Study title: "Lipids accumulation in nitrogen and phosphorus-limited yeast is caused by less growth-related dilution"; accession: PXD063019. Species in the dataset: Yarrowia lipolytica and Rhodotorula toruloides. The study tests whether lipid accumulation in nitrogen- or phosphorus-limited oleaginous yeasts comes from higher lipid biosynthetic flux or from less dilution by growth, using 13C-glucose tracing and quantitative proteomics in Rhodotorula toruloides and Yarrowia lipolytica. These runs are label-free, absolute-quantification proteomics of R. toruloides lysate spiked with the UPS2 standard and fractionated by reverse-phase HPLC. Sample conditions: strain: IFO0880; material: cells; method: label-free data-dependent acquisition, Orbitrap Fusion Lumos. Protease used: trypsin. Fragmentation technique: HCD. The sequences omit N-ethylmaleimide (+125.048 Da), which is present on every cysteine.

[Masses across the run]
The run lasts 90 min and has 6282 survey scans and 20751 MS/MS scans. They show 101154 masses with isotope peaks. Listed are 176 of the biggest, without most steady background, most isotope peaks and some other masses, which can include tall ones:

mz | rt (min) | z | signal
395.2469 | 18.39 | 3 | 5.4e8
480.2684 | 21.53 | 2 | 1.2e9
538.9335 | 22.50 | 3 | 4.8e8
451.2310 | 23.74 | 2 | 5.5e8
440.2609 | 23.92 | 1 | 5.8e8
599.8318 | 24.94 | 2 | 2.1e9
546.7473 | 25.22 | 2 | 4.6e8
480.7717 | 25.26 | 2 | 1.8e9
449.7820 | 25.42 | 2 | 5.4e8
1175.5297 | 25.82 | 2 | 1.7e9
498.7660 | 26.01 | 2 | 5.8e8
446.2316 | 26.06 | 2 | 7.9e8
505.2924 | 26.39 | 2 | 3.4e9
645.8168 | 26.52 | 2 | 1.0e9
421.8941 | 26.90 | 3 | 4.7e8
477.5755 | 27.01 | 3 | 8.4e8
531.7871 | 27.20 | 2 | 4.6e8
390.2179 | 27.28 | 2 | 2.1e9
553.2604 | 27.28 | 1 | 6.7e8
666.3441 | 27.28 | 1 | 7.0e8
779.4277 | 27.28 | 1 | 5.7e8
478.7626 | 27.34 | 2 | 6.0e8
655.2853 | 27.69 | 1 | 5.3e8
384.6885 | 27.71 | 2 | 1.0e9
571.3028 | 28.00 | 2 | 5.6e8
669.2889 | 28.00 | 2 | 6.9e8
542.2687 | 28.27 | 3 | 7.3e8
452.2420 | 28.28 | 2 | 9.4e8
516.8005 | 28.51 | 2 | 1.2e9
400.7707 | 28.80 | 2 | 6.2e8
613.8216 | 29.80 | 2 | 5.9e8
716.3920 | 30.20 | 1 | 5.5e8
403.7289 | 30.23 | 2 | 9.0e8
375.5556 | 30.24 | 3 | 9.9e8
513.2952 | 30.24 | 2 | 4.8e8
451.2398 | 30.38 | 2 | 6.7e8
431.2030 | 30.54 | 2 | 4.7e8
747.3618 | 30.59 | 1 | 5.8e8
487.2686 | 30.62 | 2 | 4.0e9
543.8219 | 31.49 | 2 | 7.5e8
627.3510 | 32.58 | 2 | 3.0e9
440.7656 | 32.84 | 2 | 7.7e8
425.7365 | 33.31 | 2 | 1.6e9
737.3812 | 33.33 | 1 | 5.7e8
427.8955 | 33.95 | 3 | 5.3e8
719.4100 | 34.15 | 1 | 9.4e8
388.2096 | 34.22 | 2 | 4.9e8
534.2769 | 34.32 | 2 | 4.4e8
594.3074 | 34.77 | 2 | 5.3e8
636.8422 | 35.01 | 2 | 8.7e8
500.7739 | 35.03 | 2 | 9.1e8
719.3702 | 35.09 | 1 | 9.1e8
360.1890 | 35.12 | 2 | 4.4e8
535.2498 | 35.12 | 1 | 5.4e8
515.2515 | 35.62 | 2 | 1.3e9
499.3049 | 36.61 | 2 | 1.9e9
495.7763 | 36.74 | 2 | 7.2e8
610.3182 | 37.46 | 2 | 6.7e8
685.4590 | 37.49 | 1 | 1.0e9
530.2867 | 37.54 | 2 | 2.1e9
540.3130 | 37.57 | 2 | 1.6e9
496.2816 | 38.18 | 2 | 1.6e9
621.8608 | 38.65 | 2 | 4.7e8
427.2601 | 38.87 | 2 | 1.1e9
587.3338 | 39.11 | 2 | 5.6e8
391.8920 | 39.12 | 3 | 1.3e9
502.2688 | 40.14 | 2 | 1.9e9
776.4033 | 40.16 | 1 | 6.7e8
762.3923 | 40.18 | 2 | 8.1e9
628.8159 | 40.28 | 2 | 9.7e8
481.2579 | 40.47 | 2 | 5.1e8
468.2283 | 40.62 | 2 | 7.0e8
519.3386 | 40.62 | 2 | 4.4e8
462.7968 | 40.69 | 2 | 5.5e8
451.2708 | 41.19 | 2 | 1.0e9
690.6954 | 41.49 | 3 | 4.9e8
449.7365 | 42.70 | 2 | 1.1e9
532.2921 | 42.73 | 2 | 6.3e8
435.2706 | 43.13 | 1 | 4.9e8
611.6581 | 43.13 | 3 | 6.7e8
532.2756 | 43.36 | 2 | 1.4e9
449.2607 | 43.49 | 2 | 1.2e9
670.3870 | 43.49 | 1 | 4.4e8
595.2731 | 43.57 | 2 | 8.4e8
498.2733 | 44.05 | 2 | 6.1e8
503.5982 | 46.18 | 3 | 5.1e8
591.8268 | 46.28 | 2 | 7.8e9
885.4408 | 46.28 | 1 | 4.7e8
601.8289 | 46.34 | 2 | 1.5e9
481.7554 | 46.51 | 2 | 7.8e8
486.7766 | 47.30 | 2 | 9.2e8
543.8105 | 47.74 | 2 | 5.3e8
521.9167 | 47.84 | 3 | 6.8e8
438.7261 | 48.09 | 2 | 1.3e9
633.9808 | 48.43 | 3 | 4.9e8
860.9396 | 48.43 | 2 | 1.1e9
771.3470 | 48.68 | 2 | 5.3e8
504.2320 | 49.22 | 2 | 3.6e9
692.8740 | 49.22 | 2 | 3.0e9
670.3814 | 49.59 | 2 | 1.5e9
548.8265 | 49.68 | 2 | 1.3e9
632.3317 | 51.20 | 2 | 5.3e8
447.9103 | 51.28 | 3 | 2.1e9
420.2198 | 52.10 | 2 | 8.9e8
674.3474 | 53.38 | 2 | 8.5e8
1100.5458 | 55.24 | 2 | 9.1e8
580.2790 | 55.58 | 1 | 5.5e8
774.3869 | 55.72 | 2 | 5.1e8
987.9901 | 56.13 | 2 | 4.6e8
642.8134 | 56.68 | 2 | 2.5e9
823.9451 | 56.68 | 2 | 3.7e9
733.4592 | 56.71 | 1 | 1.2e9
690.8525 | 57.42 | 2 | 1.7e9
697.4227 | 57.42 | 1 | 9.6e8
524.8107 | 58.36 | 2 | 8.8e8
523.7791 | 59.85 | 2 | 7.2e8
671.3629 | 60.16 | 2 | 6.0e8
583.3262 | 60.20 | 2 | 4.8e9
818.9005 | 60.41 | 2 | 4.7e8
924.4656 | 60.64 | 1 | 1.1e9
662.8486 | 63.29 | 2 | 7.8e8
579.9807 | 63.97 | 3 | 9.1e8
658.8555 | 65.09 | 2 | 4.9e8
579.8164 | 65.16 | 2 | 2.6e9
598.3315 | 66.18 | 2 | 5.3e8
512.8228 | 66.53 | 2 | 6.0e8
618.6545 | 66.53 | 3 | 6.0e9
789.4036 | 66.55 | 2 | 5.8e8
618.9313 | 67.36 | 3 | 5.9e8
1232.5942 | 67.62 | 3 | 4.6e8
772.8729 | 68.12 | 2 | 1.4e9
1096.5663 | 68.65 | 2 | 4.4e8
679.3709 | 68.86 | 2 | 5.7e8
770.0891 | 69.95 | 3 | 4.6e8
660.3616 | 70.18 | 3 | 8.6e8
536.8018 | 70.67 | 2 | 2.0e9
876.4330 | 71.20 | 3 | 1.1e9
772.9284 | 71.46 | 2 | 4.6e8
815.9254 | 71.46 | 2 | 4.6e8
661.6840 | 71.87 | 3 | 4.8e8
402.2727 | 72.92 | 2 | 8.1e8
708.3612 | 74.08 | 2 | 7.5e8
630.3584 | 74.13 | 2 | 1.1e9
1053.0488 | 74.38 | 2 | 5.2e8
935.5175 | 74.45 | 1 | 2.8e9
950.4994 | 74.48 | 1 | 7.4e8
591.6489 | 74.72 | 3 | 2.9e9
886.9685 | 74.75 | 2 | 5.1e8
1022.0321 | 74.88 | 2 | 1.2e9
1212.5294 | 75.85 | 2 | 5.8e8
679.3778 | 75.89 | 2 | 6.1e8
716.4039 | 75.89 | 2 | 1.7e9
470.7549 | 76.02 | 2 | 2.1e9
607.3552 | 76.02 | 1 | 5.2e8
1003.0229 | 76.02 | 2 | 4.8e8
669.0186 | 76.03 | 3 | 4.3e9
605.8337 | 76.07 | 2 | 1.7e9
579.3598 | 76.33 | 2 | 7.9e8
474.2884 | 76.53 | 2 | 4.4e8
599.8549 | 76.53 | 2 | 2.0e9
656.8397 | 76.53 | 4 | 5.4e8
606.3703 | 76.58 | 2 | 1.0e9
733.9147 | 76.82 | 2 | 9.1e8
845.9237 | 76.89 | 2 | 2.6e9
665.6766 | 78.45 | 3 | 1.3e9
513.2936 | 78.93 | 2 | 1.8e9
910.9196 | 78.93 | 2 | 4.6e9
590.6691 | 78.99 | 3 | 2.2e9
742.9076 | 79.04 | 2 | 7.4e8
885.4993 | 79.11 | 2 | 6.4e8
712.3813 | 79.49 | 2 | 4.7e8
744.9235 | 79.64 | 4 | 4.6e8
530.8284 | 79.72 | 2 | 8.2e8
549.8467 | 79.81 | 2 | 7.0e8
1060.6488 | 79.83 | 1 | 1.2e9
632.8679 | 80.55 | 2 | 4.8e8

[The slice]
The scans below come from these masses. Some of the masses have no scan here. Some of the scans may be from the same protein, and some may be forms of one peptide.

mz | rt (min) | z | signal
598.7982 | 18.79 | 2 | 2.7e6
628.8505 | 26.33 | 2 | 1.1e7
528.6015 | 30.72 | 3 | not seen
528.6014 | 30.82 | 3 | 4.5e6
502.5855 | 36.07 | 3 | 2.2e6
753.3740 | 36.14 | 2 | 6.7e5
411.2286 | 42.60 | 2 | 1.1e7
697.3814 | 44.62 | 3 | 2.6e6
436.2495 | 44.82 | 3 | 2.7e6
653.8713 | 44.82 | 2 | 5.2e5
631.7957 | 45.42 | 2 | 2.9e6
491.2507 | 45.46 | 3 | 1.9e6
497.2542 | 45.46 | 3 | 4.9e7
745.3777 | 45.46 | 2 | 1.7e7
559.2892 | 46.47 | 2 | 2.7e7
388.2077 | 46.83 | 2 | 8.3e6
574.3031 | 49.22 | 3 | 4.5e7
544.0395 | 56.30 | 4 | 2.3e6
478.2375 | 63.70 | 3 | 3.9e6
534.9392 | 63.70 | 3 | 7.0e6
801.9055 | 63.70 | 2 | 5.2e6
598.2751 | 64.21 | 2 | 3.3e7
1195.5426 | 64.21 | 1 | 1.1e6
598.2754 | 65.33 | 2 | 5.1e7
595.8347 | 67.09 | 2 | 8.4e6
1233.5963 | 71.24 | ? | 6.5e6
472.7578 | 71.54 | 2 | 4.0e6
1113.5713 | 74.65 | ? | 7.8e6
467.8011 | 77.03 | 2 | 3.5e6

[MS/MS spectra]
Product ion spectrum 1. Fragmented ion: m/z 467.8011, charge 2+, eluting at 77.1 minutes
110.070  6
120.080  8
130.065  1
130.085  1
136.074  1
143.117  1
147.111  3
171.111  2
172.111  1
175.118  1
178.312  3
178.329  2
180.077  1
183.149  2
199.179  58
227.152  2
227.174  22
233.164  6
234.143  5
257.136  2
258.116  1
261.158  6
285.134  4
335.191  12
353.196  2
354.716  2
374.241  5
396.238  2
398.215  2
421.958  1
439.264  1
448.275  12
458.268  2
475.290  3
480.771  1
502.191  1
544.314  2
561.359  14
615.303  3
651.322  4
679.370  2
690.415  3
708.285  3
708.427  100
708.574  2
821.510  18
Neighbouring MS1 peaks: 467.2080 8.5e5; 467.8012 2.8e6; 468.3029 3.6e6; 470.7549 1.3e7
Fragment annotation: 120.080 F immonium, 130.085 y1-17, 147.111 y1, 199.179 a2, 227.174 b2, 233.164 internal LF-28, 234.143 y2, 261.158 internal LF, 335.191 y3, 354.716 y6(2+), 374.241 b3, 448.275 y4, 475.290 internal FLLT, 561.359 y5, 690.415 y6-18, 708.427 y6, 821.510 y7
Proposed peptides:
#1 LLFLLTSK (confidence 0.99)

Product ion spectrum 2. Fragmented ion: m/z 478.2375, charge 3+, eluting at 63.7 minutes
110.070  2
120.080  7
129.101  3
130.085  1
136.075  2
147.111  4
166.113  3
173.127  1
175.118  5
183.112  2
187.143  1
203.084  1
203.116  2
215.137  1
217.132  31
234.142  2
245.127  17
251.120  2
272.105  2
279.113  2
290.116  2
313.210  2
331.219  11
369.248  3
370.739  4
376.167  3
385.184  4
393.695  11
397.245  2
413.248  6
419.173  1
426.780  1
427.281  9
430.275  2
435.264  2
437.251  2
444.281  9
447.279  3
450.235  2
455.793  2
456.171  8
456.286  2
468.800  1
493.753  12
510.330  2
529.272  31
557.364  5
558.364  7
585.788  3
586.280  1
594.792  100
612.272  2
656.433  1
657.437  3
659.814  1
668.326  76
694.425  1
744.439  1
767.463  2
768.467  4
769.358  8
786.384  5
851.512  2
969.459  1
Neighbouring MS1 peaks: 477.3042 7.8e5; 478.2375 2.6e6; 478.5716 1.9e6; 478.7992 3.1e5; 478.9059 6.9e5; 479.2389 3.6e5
Fragment annotation: 120.080 F immonium, 166.113 y2(2+), 175.118 y1, 203.084 internal MA, 217.132 a2, 245.127 b2, 251.120 internal FM-28, 272.105 internal MAS-18, 279.113 internal FM, 290.116 internal MAS, 313.210 y2-18, 331.219 y2, 376.167 b3, 385.184 y6-17(2+), 393.695 y6(2+), 450.235 y7(2+), 456.171 internal PNED, 493.753 y8(2+), 529.272 y9(2+), 585.788 y10-18(2+), 586.280 y10-17(2+), 594.792 y10(2+), 612.272 internal PNEDR, 659.814 y11-17(2+), 668.326 y11(2+), 769.358 y6-17, 786.384 y6
Proposed peptides:
#1 PFMASIPNEDRR (confidence 0.99)

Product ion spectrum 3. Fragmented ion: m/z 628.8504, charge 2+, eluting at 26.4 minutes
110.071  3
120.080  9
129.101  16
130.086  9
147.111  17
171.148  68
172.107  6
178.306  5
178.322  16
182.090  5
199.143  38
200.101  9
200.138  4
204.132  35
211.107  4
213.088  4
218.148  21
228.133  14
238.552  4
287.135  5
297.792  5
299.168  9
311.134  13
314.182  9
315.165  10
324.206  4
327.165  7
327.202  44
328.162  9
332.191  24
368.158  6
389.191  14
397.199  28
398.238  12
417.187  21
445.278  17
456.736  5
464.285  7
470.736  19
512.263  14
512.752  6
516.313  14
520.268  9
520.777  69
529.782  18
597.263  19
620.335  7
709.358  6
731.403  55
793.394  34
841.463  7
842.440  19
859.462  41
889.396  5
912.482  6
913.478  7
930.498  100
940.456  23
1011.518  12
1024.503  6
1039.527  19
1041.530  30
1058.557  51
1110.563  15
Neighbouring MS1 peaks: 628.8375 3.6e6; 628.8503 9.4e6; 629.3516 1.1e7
Fragment annotation: 129.101 y1-18, 130.086 y1-17, 147.111 y1, 171.148 a2, 172.107 internal QA-28, 199.143 b2, 200.101 internal QA, 200.138 internal VQ-28, 204.132 y2, 228.133 internal VQ, 287.135 internal TNA, 299.168 internal VQA, 314.182 y3-18, 315.165 y3-17, 327.202 b3, 328.162 internal QAQ, 332.191 y3, 398.238 b4, 445.278 y4, 516.313 y5, 520.777 y10-18(2+), 529.782 y10(2+), 620.335 precursor-17(2+), 731.403 y7, 842.440 y8-17, 859.462 y8, 912.482 y9-18, 913.478 y9-17, 930.498 y9, 1041.530 y10-17, 1058.557 y10
Proposed peptides:
#1 VVQAQTNALQGK (confidence 0.99)

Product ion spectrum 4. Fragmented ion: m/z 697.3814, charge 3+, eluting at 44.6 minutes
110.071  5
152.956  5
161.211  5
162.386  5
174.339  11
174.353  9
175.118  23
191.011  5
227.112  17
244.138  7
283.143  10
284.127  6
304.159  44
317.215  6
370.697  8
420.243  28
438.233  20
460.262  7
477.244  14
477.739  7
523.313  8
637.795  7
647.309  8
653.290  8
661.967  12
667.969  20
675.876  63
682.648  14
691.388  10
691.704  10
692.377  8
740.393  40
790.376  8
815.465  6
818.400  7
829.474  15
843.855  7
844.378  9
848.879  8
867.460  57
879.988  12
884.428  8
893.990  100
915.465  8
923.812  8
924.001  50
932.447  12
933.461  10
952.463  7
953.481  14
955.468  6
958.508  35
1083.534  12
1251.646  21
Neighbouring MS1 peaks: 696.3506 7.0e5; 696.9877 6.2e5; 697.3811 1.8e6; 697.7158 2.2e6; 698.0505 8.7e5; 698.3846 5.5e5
Fragment annotation: 175.118 y1, 227.112 b2-17, 244.138 b2, 304.159 y2, 370.697 y6(2+), 420.243 b8(2+), 460.262 b9-17(2+), 675.876 b13(2+), 691.704 precursor-17(3+), 740.393 y6, 829.474 b16(2+), 867.460 y16(2+), 893.990 b17(2+), 924.001 y17(2+), 952.463 y8-18, 958.508 b18(2+), 1251.646 y11
Proposed peptides:
#1 SRLPSAARPLATEPPIEER (confidence 0.90)

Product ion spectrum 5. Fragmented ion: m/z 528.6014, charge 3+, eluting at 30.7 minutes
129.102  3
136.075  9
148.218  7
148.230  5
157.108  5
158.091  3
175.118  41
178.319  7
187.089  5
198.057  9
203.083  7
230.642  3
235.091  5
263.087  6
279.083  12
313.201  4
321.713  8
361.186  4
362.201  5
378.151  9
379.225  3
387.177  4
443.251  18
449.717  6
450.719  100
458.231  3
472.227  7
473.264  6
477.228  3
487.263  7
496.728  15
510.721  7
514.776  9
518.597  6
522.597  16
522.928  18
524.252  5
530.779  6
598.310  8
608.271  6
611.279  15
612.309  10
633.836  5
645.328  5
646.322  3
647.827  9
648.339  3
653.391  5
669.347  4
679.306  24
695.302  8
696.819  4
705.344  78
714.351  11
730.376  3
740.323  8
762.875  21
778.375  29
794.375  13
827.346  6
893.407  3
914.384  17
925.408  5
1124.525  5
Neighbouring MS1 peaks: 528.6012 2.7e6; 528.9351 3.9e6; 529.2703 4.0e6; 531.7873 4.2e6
Fragment annotation: 136.075 Y immonium, 157.108 b2(2+), 158.091 y1-17, 175.118 y1, 230.642 b3(2+), 361.186 y3, 379.225 b6(2+), 443.251 b3-17, 487.263 b8(2+), 522.597 precursor-18(3+), 522.928 precursor-17(3+), 524.252 y4, 530.779 b9(2+), 611.279 y5, 612.309 b10(2+), 647.827 b11(2+), 653.391 b5-17, 696.819 b12-17(2+), 705.344 b12(2+), 714.351 y12(2+), 740.323 y6, 827.346 y7, 914.384 y8, 1124.525 y10
Proposed peptides:
#1 RRFPISSESYADR (confidence 0.99)

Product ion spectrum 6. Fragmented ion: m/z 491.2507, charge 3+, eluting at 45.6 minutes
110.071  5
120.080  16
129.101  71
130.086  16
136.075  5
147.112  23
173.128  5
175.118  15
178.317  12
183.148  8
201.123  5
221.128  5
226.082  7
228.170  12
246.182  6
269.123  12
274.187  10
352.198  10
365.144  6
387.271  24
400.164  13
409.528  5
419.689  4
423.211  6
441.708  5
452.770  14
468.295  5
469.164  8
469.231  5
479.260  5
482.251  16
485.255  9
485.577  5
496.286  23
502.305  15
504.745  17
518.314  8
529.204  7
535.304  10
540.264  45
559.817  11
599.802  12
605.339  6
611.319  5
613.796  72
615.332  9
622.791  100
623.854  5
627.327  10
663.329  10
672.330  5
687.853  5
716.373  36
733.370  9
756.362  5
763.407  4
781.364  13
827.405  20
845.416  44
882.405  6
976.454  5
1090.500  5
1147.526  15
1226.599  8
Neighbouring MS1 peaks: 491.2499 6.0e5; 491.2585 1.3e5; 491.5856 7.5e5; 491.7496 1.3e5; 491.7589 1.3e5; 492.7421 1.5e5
Fragment annotation: 175.118 y1, 228.170 b2, 269.123 internal PGGG, 274.187 y2, 387.271 y3, 400.164 internal PGGGM, 423.211 y7(2+), 468.295 a6, 479.260 b6-17, 485.577 precursor-17(3+), 496.286 b6, 518.314 y4, 529.204 internal PGGGME, 605.339 y5, 622.791 y12(2+), 627.327 b7, 672.330 y13(2+), 716.373 y6, 756.362 b8, 827.405 y7-18, 845.416 y7, 976.454 y8, 1090.500 y10, 1147.526 y11
Proposed peptides:
#1 KVPGGGMEE(-18.01)SMLVR (confidence 0.80)
#2 KVPGGGMEES(-18.01)MLVR (confidence 0.05)
These differ only in where the modification sits.

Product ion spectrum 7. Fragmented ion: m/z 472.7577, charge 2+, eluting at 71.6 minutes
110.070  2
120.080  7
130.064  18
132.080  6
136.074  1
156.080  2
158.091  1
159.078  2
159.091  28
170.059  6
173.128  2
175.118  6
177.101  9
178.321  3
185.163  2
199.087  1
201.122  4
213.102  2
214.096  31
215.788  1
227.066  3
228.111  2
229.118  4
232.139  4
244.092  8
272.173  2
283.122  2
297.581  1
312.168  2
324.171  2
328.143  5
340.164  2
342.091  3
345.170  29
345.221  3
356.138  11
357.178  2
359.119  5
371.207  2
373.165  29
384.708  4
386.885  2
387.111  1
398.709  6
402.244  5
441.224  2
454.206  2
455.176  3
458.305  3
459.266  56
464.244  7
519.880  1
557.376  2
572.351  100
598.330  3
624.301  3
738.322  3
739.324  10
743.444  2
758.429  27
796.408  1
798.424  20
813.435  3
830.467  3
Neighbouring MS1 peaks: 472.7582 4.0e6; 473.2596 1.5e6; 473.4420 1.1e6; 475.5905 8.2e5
Fragment annotation: 158.091 y1-17, 159.091 W immonium, 175.118 y1, 232.139 y2, 345.170 a2, 345.221 y3, 371.207 y7-17(2+), 373.165 b2, 402.244 y4, 459.266 y5, 464.244 precursor-17(2+), 572.351 y6, 758.429 y7
Proposed peptides:
#1 WWIGGLGR (confidence 0.99)

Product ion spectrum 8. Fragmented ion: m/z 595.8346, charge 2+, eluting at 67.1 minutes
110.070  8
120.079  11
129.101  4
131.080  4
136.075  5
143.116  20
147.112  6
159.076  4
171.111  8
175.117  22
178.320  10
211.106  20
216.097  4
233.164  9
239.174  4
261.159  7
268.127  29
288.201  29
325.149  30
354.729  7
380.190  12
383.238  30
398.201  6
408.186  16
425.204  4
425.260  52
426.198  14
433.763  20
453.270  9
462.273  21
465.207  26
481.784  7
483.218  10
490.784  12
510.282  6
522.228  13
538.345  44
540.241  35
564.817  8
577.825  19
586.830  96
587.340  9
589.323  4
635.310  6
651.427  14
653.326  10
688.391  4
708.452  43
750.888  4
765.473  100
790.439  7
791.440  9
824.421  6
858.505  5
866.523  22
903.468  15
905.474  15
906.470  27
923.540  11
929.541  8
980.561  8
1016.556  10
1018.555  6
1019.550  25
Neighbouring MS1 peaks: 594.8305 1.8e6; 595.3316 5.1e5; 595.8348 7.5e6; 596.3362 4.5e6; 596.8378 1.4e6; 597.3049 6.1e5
Fragment annotation: 110.070 H immonium, 131.080 internal GT-28, 143.116 internal GL-28, 159.076 internal GT, 171.111 internal GL, 175.117 y1, 211.106 b2, 216.097 internal GGT, 268.127 b3, 288.201 y2, 325.149 b4, 354.729 y6(2+), 383.238 y7(2+), 398.201 a5, 408.186 b5-18, 425.260 y3, 426.198 b5, 433.763 y8(2+), 453.270 y9-18(2+), 462.273 y9(2+), 465.207 b6-18, 481.784 y10-18(2+), 483.218 b6, 490.784 y10(2+), 522.228 b7-18, 538.345 y4, 540.241 b7, 586.830 precursor-18(2+), 635.310 b8-18, 651.427 y5, 653.326 b8, 708.452 y6, 765.473 y7, 866.523 y8, 903.468 b10, 923.540 y9, 980.561 y10, 1016.556 b11
Proposed peptides:
#1 LN(-17.03)GGTGGLLHLR (confidence 0.75)
#2 another sequence or form (confidence 0.25)

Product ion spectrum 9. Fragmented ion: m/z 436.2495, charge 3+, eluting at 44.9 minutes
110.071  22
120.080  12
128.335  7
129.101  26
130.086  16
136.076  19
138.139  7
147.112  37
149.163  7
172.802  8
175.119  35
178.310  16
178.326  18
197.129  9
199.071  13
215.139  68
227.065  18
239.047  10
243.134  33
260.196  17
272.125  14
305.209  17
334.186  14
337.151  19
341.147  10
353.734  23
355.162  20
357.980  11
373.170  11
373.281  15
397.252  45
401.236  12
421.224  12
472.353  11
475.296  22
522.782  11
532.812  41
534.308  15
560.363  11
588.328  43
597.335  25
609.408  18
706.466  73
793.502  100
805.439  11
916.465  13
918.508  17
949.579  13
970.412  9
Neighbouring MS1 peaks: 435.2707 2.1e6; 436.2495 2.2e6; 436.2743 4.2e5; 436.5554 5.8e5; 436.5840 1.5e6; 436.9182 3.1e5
Fragment annotation: 110.071 H immonium, 129.101 y1-18, 130.086 y1-17, 147.112 y1, 215.139 a2, 243.134 b2, 260.196 y2, 272.125 internal DGV, 305.209 y5(2+), 334.186 internal PHV, 353.734 y6(2+), 373.281 y3, 397.252 y7(2+), 472.353 y4, 475.296 y9(2+), 532.812 y10(2+), 588.328 y11-18(2+), 597.335 y11(2+), 609.408 y5, 706.466 y6, 793.502 y7, 916.465 b9-18, 949.579 y9
Proposed peptides:
#1 IEDGVSPHVIIK (confidence 0.99)

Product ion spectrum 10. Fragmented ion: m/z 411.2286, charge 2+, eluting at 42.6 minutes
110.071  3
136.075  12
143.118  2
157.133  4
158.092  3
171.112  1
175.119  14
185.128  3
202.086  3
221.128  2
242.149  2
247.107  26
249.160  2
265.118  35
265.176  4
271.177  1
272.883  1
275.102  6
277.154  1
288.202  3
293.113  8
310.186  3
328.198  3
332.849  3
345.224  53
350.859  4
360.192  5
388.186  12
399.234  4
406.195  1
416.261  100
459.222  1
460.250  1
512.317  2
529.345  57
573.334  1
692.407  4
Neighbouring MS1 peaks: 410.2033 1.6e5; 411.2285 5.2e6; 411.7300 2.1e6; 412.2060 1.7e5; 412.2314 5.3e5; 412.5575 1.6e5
Fragment annotation: 136.075 Y immonium, 143.118 internal GL-28, 157.133 internal LA-28, 158.092 y1-17, 171.112 internal GL, 175.119 y1, 185.128 internal LA, 242.149 internal LAG, 249.160 internal YL-28, 265.118 a2, 265.176 y5(2+), 271.177 y2-17, 275.102 b2-18, 277.154 internal YL, 288.202 y2, 293.113 b2, 328.198 y3-17, 345.224 y3, 388.186 b3-18, 399.234 y4-17, 406.195 b3, 416.261 y4, 459.222 b4-18, 512.317 y5-17, 529.345 y5, 692.407 y6
Proposed peptides:
#1 EYLAGLR (confidence 0.99)

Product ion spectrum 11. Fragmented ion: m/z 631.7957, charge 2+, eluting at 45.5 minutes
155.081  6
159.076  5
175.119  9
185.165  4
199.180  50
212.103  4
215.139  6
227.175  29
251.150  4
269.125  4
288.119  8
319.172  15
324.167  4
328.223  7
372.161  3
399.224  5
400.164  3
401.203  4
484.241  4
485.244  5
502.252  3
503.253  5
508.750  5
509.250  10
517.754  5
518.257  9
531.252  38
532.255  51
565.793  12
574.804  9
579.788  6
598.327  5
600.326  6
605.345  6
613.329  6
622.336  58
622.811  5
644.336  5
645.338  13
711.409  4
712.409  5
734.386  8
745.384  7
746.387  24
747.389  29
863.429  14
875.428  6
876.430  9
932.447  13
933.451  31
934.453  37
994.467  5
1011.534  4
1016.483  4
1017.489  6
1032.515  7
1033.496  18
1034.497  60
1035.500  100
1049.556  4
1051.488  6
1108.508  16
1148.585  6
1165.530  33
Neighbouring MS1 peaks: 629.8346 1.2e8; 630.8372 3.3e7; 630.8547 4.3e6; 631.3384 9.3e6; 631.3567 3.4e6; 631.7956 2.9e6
Fragment annotation: 155.081 b2, 175.119 y1, 212.103 b3, 269.125 b4, 400.164 b5, 605.345 y5, 734.386 y6, 863.429 y7, 994.467 y8, 1051.488 y9, 1108.508 y10, 1165.530 y11
Proposed peptides:
#1 PGGGMEESMLVR (confidence 0.90)

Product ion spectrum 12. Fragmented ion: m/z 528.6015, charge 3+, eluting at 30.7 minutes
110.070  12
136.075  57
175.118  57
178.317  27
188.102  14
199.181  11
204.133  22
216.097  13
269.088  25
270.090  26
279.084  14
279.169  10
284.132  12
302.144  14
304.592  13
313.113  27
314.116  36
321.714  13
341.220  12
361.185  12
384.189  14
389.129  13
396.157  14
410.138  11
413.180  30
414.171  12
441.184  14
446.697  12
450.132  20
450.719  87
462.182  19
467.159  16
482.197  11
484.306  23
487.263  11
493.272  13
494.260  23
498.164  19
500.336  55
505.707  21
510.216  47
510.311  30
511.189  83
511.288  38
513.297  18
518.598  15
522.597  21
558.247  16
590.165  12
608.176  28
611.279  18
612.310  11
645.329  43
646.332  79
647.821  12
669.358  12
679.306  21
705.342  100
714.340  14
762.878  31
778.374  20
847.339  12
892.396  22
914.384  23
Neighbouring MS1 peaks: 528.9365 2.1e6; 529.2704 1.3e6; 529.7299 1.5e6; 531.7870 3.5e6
The same precursor as scan 5 and at about the same time. The peaks in common include scan 5's b10(2+), b11(2+), b12(2+), y1, y3, y5, y8 and y12(2+).
Fragment annotation: 136.075 Y immonium, 175.118 y1, 279.169 b4(2+), 361.185 y3, 487.263 b8(2+), 522.597 precursor-18(3+), 611.279 y5, 612.310 b10(2+), 647.821 b11(2+), 705.342 b12(2+), 714.340 y12(2+), 914.384 y8
Proposed peptides:
#1 RRFPISSESYADR (confidence 0.99)

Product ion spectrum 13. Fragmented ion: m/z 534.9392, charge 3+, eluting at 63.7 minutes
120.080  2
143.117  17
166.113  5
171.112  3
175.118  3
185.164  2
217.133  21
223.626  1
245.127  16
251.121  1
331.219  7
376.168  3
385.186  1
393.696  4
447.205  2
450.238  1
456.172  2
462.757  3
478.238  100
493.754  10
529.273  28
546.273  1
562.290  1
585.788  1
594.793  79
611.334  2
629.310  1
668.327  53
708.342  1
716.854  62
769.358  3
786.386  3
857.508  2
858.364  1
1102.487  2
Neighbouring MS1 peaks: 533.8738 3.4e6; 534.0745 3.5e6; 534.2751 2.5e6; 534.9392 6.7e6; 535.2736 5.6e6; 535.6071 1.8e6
Compared with scan 2, the neutral mass is about 170.11 Da heavier. The two peak together, so the shorter may have broken off the longer in the ion source. Recurring here: scan 2's y2(2+), y6, y6(2+), y7(2+), y8(2+), y9(2+), y10(2+) and y11(2+). Shifted by that mass: that scan's b3 to 546.273 (b5 here).
Fragment annotation: 120.080 F immonium, 143.117 a2, 166.113 y2(2+), 171.112 b2, 175.118 y1, 217.133 internal PF-28, 223.626 y3(2+), 245.127 internal PF, 331.219 y2, 376.168 internal PFM, 385.186 y6-17(2+), 393.696 y6(2+), 447.205 internal PFMA, 450.238 y7(2+), 456.172 internal PNED, 478.238 y12(3+), 493.754 y8(2+), 529.273 y9(2+), 546.273 b5, 585.788 y10-18(2+), 594.793 y10(2+), 668.327 y11(2+), 708.342 y12-17(2+), 716.854 y12(2+), 769.358 y6-17, 786.386 y6
Proposed peptides:
#1 GLPFMASIPNEDRR (confidence 0.99)

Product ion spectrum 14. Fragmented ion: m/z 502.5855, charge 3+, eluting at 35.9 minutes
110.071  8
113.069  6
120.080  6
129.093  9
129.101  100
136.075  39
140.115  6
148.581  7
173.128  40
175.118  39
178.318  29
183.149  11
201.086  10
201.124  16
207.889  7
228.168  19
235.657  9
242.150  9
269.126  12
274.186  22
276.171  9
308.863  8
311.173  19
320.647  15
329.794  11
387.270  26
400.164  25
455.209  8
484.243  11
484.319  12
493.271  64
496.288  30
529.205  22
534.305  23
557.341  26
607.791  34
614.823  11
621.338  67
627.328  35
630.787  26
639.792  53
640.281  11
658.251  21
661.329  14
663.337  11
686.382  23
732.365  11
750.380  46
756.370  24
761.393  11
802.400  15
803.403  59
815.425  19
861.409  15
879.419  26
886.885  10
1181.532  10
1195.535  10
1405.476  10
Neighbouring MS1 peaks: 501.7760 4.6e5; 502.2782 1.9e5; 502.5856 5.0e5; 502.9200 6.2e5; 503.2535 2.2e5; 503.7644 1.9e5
Fragment annotation: 175.118 y1, 228.168 b2, 269.126 internal PGGG, 274.186 y2, 311.173 y5(2+), 387.270 y3, 400.164 internal PGGGM, 496.288 b6, 529.205 internal PGGGME, 534.305 y4, 557.341 y5-64, 607.791 y12-64(2+), 621.338 y5, 627.328 b7, 630.787 y12-18(2+), 639.792 y12(2+), 686.382 y6-64, 732.365 y6-18, 750.380 y6, 756.370 b8, 815.425 y7-64, 861.409 y7-18, 879.419 y7, 1181.532 y11
Proposed peptides:
#1 KVPGGGMEESM(+15.99)LVR (confidence 0.99)

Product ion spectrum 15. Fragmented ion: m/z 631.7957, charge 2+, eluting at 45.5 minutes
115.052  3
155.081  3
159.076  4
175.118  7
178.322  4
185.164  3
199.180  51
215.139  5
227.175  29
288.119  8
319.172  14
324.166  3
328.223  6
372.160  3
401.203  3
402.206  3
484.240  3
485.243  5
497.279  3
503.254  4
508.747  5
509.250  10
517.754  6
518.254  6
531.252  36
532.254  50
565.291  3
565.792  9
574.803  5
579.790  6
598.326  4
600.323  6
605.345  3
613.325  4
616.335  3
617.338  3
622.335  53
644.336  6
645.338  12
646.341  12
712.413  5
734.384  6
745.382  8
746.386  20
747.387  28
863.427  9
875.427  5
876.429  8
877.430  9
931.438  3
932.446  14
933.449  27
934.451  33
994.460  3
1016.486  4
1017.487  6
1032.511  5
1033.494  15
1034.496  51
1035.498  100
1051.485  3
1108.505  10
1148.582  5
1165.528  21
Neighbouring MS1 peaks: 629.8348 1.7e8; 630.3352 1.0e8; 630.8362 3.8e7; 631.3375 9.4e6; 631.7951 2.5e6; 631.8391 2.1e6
The same precursor as scan 11 and at about the same time. The peaks in common include scan 11's y1, y5, y6, y7, y8, y9, y10 and y11.
Fragment annotation: 155.081 b2, 175.118 y1, 605.345 y5, 734.384 y6, 863.427 y7, 994.460 y8, 1051.485 y9, 1108.505 y10, 1165.528 y11
Proposed peptides:
#1 PGGGMEESMLVR (confidence 0.90)

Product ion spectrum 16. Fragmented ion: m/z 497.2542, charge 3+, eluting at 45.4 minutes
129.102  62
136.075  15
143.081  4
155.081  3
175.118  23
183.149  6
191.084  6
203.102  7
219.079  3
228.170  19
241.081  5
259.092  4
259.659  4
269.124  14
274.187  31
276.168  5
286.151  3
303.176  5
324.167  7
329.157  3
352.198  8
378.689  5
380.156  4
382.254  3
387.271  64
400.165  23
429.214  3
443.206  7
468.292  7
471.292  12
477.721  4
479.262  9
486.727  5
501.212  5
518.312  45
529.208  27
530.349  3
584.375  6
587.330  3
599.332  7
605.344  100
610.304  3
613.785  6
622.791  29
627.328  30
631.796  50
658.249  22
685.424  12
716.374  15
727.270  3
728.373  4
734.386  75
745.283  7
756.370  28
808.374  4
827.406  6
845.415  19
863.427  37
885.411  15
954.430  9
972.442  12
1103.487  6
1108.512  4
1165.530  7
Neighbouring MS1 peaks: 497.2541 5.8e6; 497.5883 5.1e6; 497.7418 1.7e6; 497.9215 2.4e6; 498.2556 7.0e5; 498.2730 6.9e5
Compared with scan 14, the neutral mass is about 15.99 Da lighter. Shared peaks include scan 14's b2, b7, b8, y1, y2 and y3. Moved by the same mass, divided by the ion's charge: scan 14's y4 to 518.312, y5 to 605.344, y5(2+) to 303.176, y6 to 734.386, y7 to 863.427.
Fragment annotation: 155.081 internal PG, 175.118 y1, 191.084 internal SM-28, 219.079 internal SM, 228.170 b2, 241.081 internal EE-18, 259.092 internal EE, 259.659 y4(2+), 269.124 internal PGGG, 274.187 y2, 303.176 y5(2+), 378.689 b8(2+), 387.271 y3, 400.165 internal PGGGM, 443.206 b9(2+), 477.721 b10-18(2+), 479.262 b6-17, 486.727 b10(2+), 518.312 y4, 529.208 internal PGGGME, 587.330 y5-18, 599.332 a7, 605.344 y5, 610.304 b7-17, 622.791 y12-18(2+), 627.328 b7, 631.796 y12(2+), 716.374 y6-18, 728.373 a8, 734.386 y6, 756.370 b8, 845.415 y7-18, 863.427 y7, 885.411 b9, 954.430 b10-18, 972.442 b10, 1103.487 b11, 1108.512 y10, 1165.530 y11
Proposed peptides:
#1 KVPGGGMEESMLVR (confidence 0.99)

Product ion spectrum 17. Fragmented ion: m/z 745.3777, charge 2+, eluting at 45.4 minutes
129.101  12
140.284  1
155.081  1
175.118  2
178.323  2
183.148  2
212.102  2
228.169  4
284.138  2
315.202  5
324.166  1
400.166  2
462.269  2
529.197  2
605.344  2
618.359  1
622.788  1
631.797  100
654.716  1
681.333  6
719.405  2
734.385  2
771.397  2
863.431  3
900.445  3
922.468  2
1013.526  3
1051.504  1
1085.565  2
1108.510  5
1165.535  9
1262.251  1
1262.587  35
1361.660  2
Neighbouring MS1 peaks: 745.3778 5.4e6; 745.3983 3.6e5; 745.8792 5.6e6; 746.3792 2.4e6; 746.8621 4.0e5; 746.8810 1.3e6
The same neutral mass as scan 16, at another charge and at about the same time. The peaks in common include scan 16's b2, y1, y5, y6, y7, y10, y11 and y12(2+).
Fragment annotation: 155.081 internal PG, 175.118 y1, 212.102 internal PGG, 228.169 b2, 400.166 internal PGGGM, 605.344 y5, 622.788 y12-18(2+), 631.797 y12(2+), 681.333 y13(2+), 734.385 y6, 863.431 y7, 1051.504 y9, 1108.510 y10, 1165.535 y11, 1262.587 y12, 1361.660 y13
Proposed peptides:
#1 KVPGGGMEESMLVR (confidence 0.99)

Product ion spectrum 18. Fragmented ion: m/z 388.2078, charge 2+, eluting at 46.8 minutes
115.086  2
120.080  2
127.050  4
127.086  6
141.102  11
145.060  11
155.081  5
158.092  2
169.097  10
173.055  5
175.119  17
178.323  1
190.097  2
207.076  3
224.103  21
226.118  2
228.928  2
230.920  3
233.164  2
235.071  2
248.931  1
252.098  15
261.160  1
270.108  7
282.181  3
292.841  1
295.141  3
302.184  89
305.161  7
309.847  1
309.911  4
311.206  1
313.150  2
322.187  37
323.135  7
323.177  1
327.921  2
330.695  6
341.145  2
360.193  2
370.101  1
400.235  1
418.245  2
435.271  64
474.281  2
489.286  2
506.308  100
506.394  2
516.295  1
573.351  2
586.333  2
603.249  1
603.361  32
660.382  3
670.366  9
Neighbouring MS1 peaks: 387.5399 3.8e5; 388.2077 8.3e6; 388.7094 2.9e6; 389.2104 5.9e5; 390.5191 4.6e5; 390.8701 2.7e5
Fragment annotation: 120.080 F immonium, 127.086 internal GP-28, 141.102 internal PA-28, 145.060 a2, 155.081 internal GP, 158.092 y1-17, 169.097 internal PA, 173.055 b2, 175.119 y1, 226.118 internal GPA, 233.164 internal LF-28, 252.098 b3-18, 261.160 internal LF, 270.108 b3, 282.181 internal PAL, 302.184 y5(2+), 305.161 y2-17, 313.150 a4, 322.187 y2, 323.135 b4-18, 330.695 y6(2+), 341.145 b4, 418.245 y3-17, 435.271 y3, 489.286 y4-17, 506.308 y4, 586.333 y5-17, 603.361 y5, 660.382 y6
Proposed peptides:
#1 DGPALFR (confidence 0.99)

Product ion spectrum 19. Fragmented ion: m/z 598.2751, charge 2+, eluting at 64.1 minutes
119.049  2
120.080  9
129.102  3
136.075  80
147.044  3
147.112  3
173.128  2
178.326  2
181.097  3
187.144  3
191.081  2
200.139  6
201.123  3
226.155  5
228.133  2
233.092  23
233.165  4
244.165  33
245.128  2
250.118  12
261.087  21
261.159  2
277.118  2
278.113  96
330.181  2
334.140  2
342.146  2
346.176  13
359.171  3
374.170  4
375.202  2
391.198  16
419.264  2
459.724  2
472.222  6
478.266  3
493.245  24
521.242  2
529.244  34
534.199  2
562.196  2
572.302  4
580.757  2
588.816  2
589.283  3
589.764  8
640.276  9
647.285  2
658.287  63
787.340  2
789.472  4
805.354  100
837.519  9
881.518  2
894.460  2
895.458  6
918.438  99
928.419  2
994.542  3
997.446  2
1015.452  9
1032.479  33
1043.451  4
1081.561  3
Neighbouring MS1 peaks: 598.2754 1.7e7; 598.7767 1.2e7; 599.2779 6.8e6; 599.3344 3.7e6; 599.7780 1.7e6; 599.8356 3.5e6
Fragment annotation: 120.080 F immonium, 129.102 y1-18, 136.075 Y immonium, 147.112 y1, 200.139 internal NL-28, 226.155 y2-18, 228.133 internal NL, 233.165 internal LF-28, 244.165 y2, 250.118 a2, 261.087 b2-17, 261.159 internal LF, 277.118 internal FE, 278.113 b2, 334.140 internal FEG, 374.170 b3-17, 375.202 internal NLF, 391.198 b3, 459.724 y7(2+), 472.222 y3, 521.242 b4-17, 529.244 y4, 562.196 internal FEGC, 589.764 precursor-17(2+), 640.276 y5-18, 658.287 y5, 787.340 y6-18, 805.354 y6, 918.438 y7, 1015.452 y8-17, 1032.479 y8
Proposed peptides:
#1 YNLFEGCPK (confidence 0.99)

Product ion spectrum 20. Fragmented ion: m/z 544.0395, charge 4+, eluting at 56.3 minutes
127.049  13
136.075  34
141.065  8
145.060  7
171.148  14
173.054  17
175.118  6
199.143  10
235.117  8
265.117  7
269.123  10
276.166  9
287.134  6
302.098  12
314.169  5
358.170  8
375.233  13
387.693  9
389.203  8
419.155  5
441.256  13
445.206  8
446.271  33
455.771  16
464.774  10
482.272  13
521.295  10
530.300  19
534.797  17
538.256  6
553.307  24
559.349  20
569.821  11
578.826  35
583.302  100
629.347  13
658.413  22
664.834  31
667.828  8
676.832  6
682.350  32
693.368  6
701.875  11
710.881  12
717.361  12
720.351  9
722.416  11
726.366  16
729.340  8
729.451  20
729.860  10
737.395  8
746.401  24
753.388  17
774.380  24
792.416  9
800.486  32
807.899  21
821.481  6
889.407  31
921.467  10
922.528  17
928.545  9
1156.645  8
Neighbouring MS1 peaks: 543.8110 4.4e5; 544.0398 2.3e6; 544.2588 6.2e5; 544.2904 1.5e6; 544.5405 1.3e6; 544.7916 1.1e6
Fragment annotation: 136.075 Y immonium, 175.118 y1, 235.117 internal PH, 265.117 internal YT, 276.166 y2, 375.233 y3, 446.271 y4, 482.272 b4, 521.295 y9-18(2+), 530.300 y9(2+), 553.307 b5, 569.821 y10-18(2+), 578.826 y10(2+), 629.347 y11(2+), 667.828 b12-18(2+), 676.832 b12(2+), 682.350 b6, 701.875 y12-18(2+), 710.881 y12(2+), 717.361 b13-18(2+), 722.416 y6, 726.366 b13(2+), 737.395 y13-18(2+), 746.401 y13(2+), 753.388 b7, 807.899 b14(2+), 821.481 y7, 922.528 y8, 1156.645 y10
Proposed peptides:
#1 IRPDAEAYTPHTVYLAVTR (confidence 0.99)

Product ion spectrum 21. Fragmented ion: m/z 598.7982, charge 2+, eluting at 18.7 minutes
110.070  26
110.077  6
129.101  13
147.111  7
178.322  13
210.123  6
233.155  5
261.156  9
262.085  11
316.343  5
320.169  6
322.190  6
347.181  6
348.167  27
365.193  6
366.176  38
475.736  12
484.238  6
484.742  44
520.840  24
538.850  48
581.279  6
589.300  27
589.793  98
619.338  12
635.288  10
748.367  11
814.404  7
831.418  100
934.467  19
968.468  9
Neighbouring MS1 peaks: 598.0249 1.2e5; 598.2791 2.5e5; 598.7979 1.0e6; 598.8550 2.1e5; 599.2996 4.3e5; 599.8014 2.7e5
Fragment annotation: 110.070 H immonium, 129.101 y1-18, 147.111 y1, 348.167 b3-18, 366.176 b3, 475.736 y8-18(2+), 484.742 y8(2+), 589.300 y5, 589.793 precursor-18(2+), 814.404 y7-17, 831.418 y7, 968.468 y8
Proposed peptides:
#1 VEHELAQQDK (confidence 0.70)
#2 another sequence or form (confidence 0.30)

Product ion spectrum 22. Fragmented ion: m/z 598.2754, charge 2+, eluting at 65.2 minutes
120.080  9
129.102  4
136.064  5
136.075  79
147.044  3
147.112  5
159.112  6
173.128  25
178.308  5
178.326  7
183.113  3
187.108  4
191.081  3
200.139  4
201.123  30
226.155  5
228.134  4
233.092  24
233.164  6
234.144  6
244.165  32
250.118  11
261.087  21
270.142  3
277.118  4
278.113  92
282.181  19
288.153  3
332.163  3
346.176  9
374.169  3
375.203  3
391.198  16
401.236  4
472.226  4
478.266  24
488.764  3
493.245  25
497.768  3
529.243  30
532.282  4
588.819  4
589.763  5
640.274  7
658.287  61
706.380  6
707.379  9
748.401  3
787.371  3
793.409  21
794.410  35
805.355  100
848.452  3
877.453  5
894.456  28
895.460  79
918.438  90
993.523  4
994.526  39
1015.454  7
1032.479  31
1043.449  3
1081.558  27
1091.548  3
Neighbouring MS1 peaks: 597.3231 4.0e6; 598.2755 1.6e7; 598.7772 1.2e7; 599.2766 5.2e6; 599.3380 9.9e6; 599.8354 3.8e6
The same precursor as scan 19. Recurring here: scan 19's y1, y2, y3, y4, y5, y6, y7 and y8.
Fragment annotation: 120.080 F immonium, 129.102 y1-18, 136.075 Y immonium, 147.112 y1, 200.139 internal NL-28, 226.155 y2-18, 228.134 internal NL, 244.165 y2, 250.118 a2, 261.087 b2-17, 277.118 internal FE, 278.113 b2, 374.169 b3-17, 375.203 internal NLF, 391.198 b3, 472.226 y3, 529.243 y4, 589.763 precursor-17(2+), 640.274 y5-18, 658.287 y5, 805.355 y6, 918.438 y7, 1015.454 y8-17, 1032.479 y8
Proposed peptides:
#1 YNLFEGCPK (confidence 0.99)

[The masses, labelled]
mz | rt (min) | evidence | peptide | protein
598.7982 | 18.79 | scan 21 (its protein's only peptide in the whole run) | VEHELAQQDK (uncertain) | RHTO0S24e01090g1_1 (A0A061BGU3), if the peptide is right (rests on one peptide)
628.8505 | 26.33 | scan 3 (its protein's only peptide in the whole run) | VVQAQTNALQGK | Alpha N-terminal protein methyltransferase 1 (A0A0K3CDR4) (rests on one peptide)
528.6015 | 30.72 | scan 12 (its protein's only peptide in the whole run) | RRFPISSESYADR | FGENESH: predicted gene_2.509 protein (A0A0K3C717) (rests on one peptide)
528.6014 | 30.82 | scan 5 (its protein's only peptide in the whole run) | RRFPISSESYADR | FGENESH: predicted gene_2.509 protein (A0A0K3C717) (rests on one peptide)
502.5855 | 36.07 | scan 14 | KVPGGGMEESM(+15.99)LVR | T-complex protein 1 subunit eta (A0A061BGP6)
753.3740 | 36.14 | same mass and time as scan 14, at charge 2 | KVPGGGMEESM(+15.99)LVR | T-complex protein 1 subunit eta (A0A061BGP6)
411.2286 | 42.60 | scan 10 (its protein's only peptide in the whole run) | EYLAGLR | Wax synthase domain-containing protein (A0A0K3CNE8) (rests on one peptide)
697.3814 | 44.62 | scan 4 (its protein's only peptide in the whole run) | SRLPSAARPLATEPPIEER | FGENESH: predicted gene_1.417 protein (A0A0K3CBN7) (rests on one peptide)
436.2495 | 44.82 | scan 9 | IEDGVSPHVIIK | T-complex protein 1 subunit eta (A0A061BGP6)
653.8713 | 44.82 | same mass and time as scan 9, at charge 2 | IEDGVSPHVIIK | T-complex protein 1 subunit eta (A0A061BGP6)
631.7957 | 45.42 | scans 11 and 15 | PGGGMEESMLVR | T-complex protein 1 subunit eta (A0A061BGP6)
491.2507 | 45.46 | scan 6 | KVPGGGMEE(-18.01)SMLVR (site uncertain) | T-complex protein 1 subunit eta (A0A061BGP6)
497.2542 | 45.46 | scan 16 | KVPGGGMEESMLVR | T-complex protein 1 subunit eta (A0A061BGP6)
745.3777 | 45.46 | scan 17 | KVPGGGMEESMLVR | T-complex protein 1 subunit eta (A0A061BGP6)
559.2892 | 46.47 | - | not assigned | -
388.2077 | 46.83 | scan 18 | DGPALFR | Proteophosphoglycan ppg4 (A0A0K3C9B8)
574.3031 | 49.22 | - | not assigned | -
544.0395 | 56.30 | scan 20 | IRPDAEAYTPHTVYLAVTR | Proteophosphoglycan ppg4 (A0A0K3C9B8)
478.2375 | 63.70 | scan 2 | PFMASIPNEDRR | Proteophosphoglycan ppg4 (A0A0K3C9B8)
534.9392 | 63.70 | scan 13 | GLPFMASIPNEDRR | Proteophosphoglycan ppg4 (A0A0K3C9B8)
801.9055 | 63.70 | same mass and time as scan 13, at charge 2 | GLPFMASIPNEDRR | Proteophosphoglycan ppg4 (A0A0K3C9B8)
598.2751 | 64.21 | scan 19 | YNLFEGCPK | T-complex protein 1 subunit eta (A0A061BGP6)
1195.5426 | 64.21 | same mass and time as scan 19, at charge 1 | YNLFEGCPK | T-complex protein 1 subunit eta (A0A061BGP6)
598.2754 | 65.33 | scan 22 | YNLFEGCPK | T-complex protein 1 subunit eta (A0A061BGP6)
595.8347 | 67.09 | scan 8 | LN(-17.03)GGTGGLLHLR (uncertain) | Proteophosphoglycan ppg4 (A0A0K3C9B8), if the peptide is right
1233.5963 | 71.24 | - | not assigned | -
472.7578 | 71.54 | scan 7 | WWIGGLGR | Acyl-coenzyme A oxidase (A0A061B6E1)
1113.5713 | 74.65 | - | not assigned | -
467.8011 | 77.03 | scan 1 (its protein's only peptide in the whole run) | LLFLLTSK | Proteophosphoglycan ppg4 (A0A0K3C8X5) (rests on one peptide)

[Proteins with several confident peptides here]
- Scans 2, 13, 18 and 20: 4 peptides of Proteophosphoglycan ppg4 (FGENESH: predicted gene_2.508, A0A0K3C9B8). These scans cover residues 161-179 and 364-384 of its 624 residues. Scan 8 may belong here too.
- Scans 6, 9, 11, 14, 15, 16, 17, 19 and 22: 4 peptides of T-complex protein 1 subunit eta (RHTO0S_23e01090g, A0A061BGP6). These scans cover residues 119-130, 207-220 and 366-374 of its 565 residues.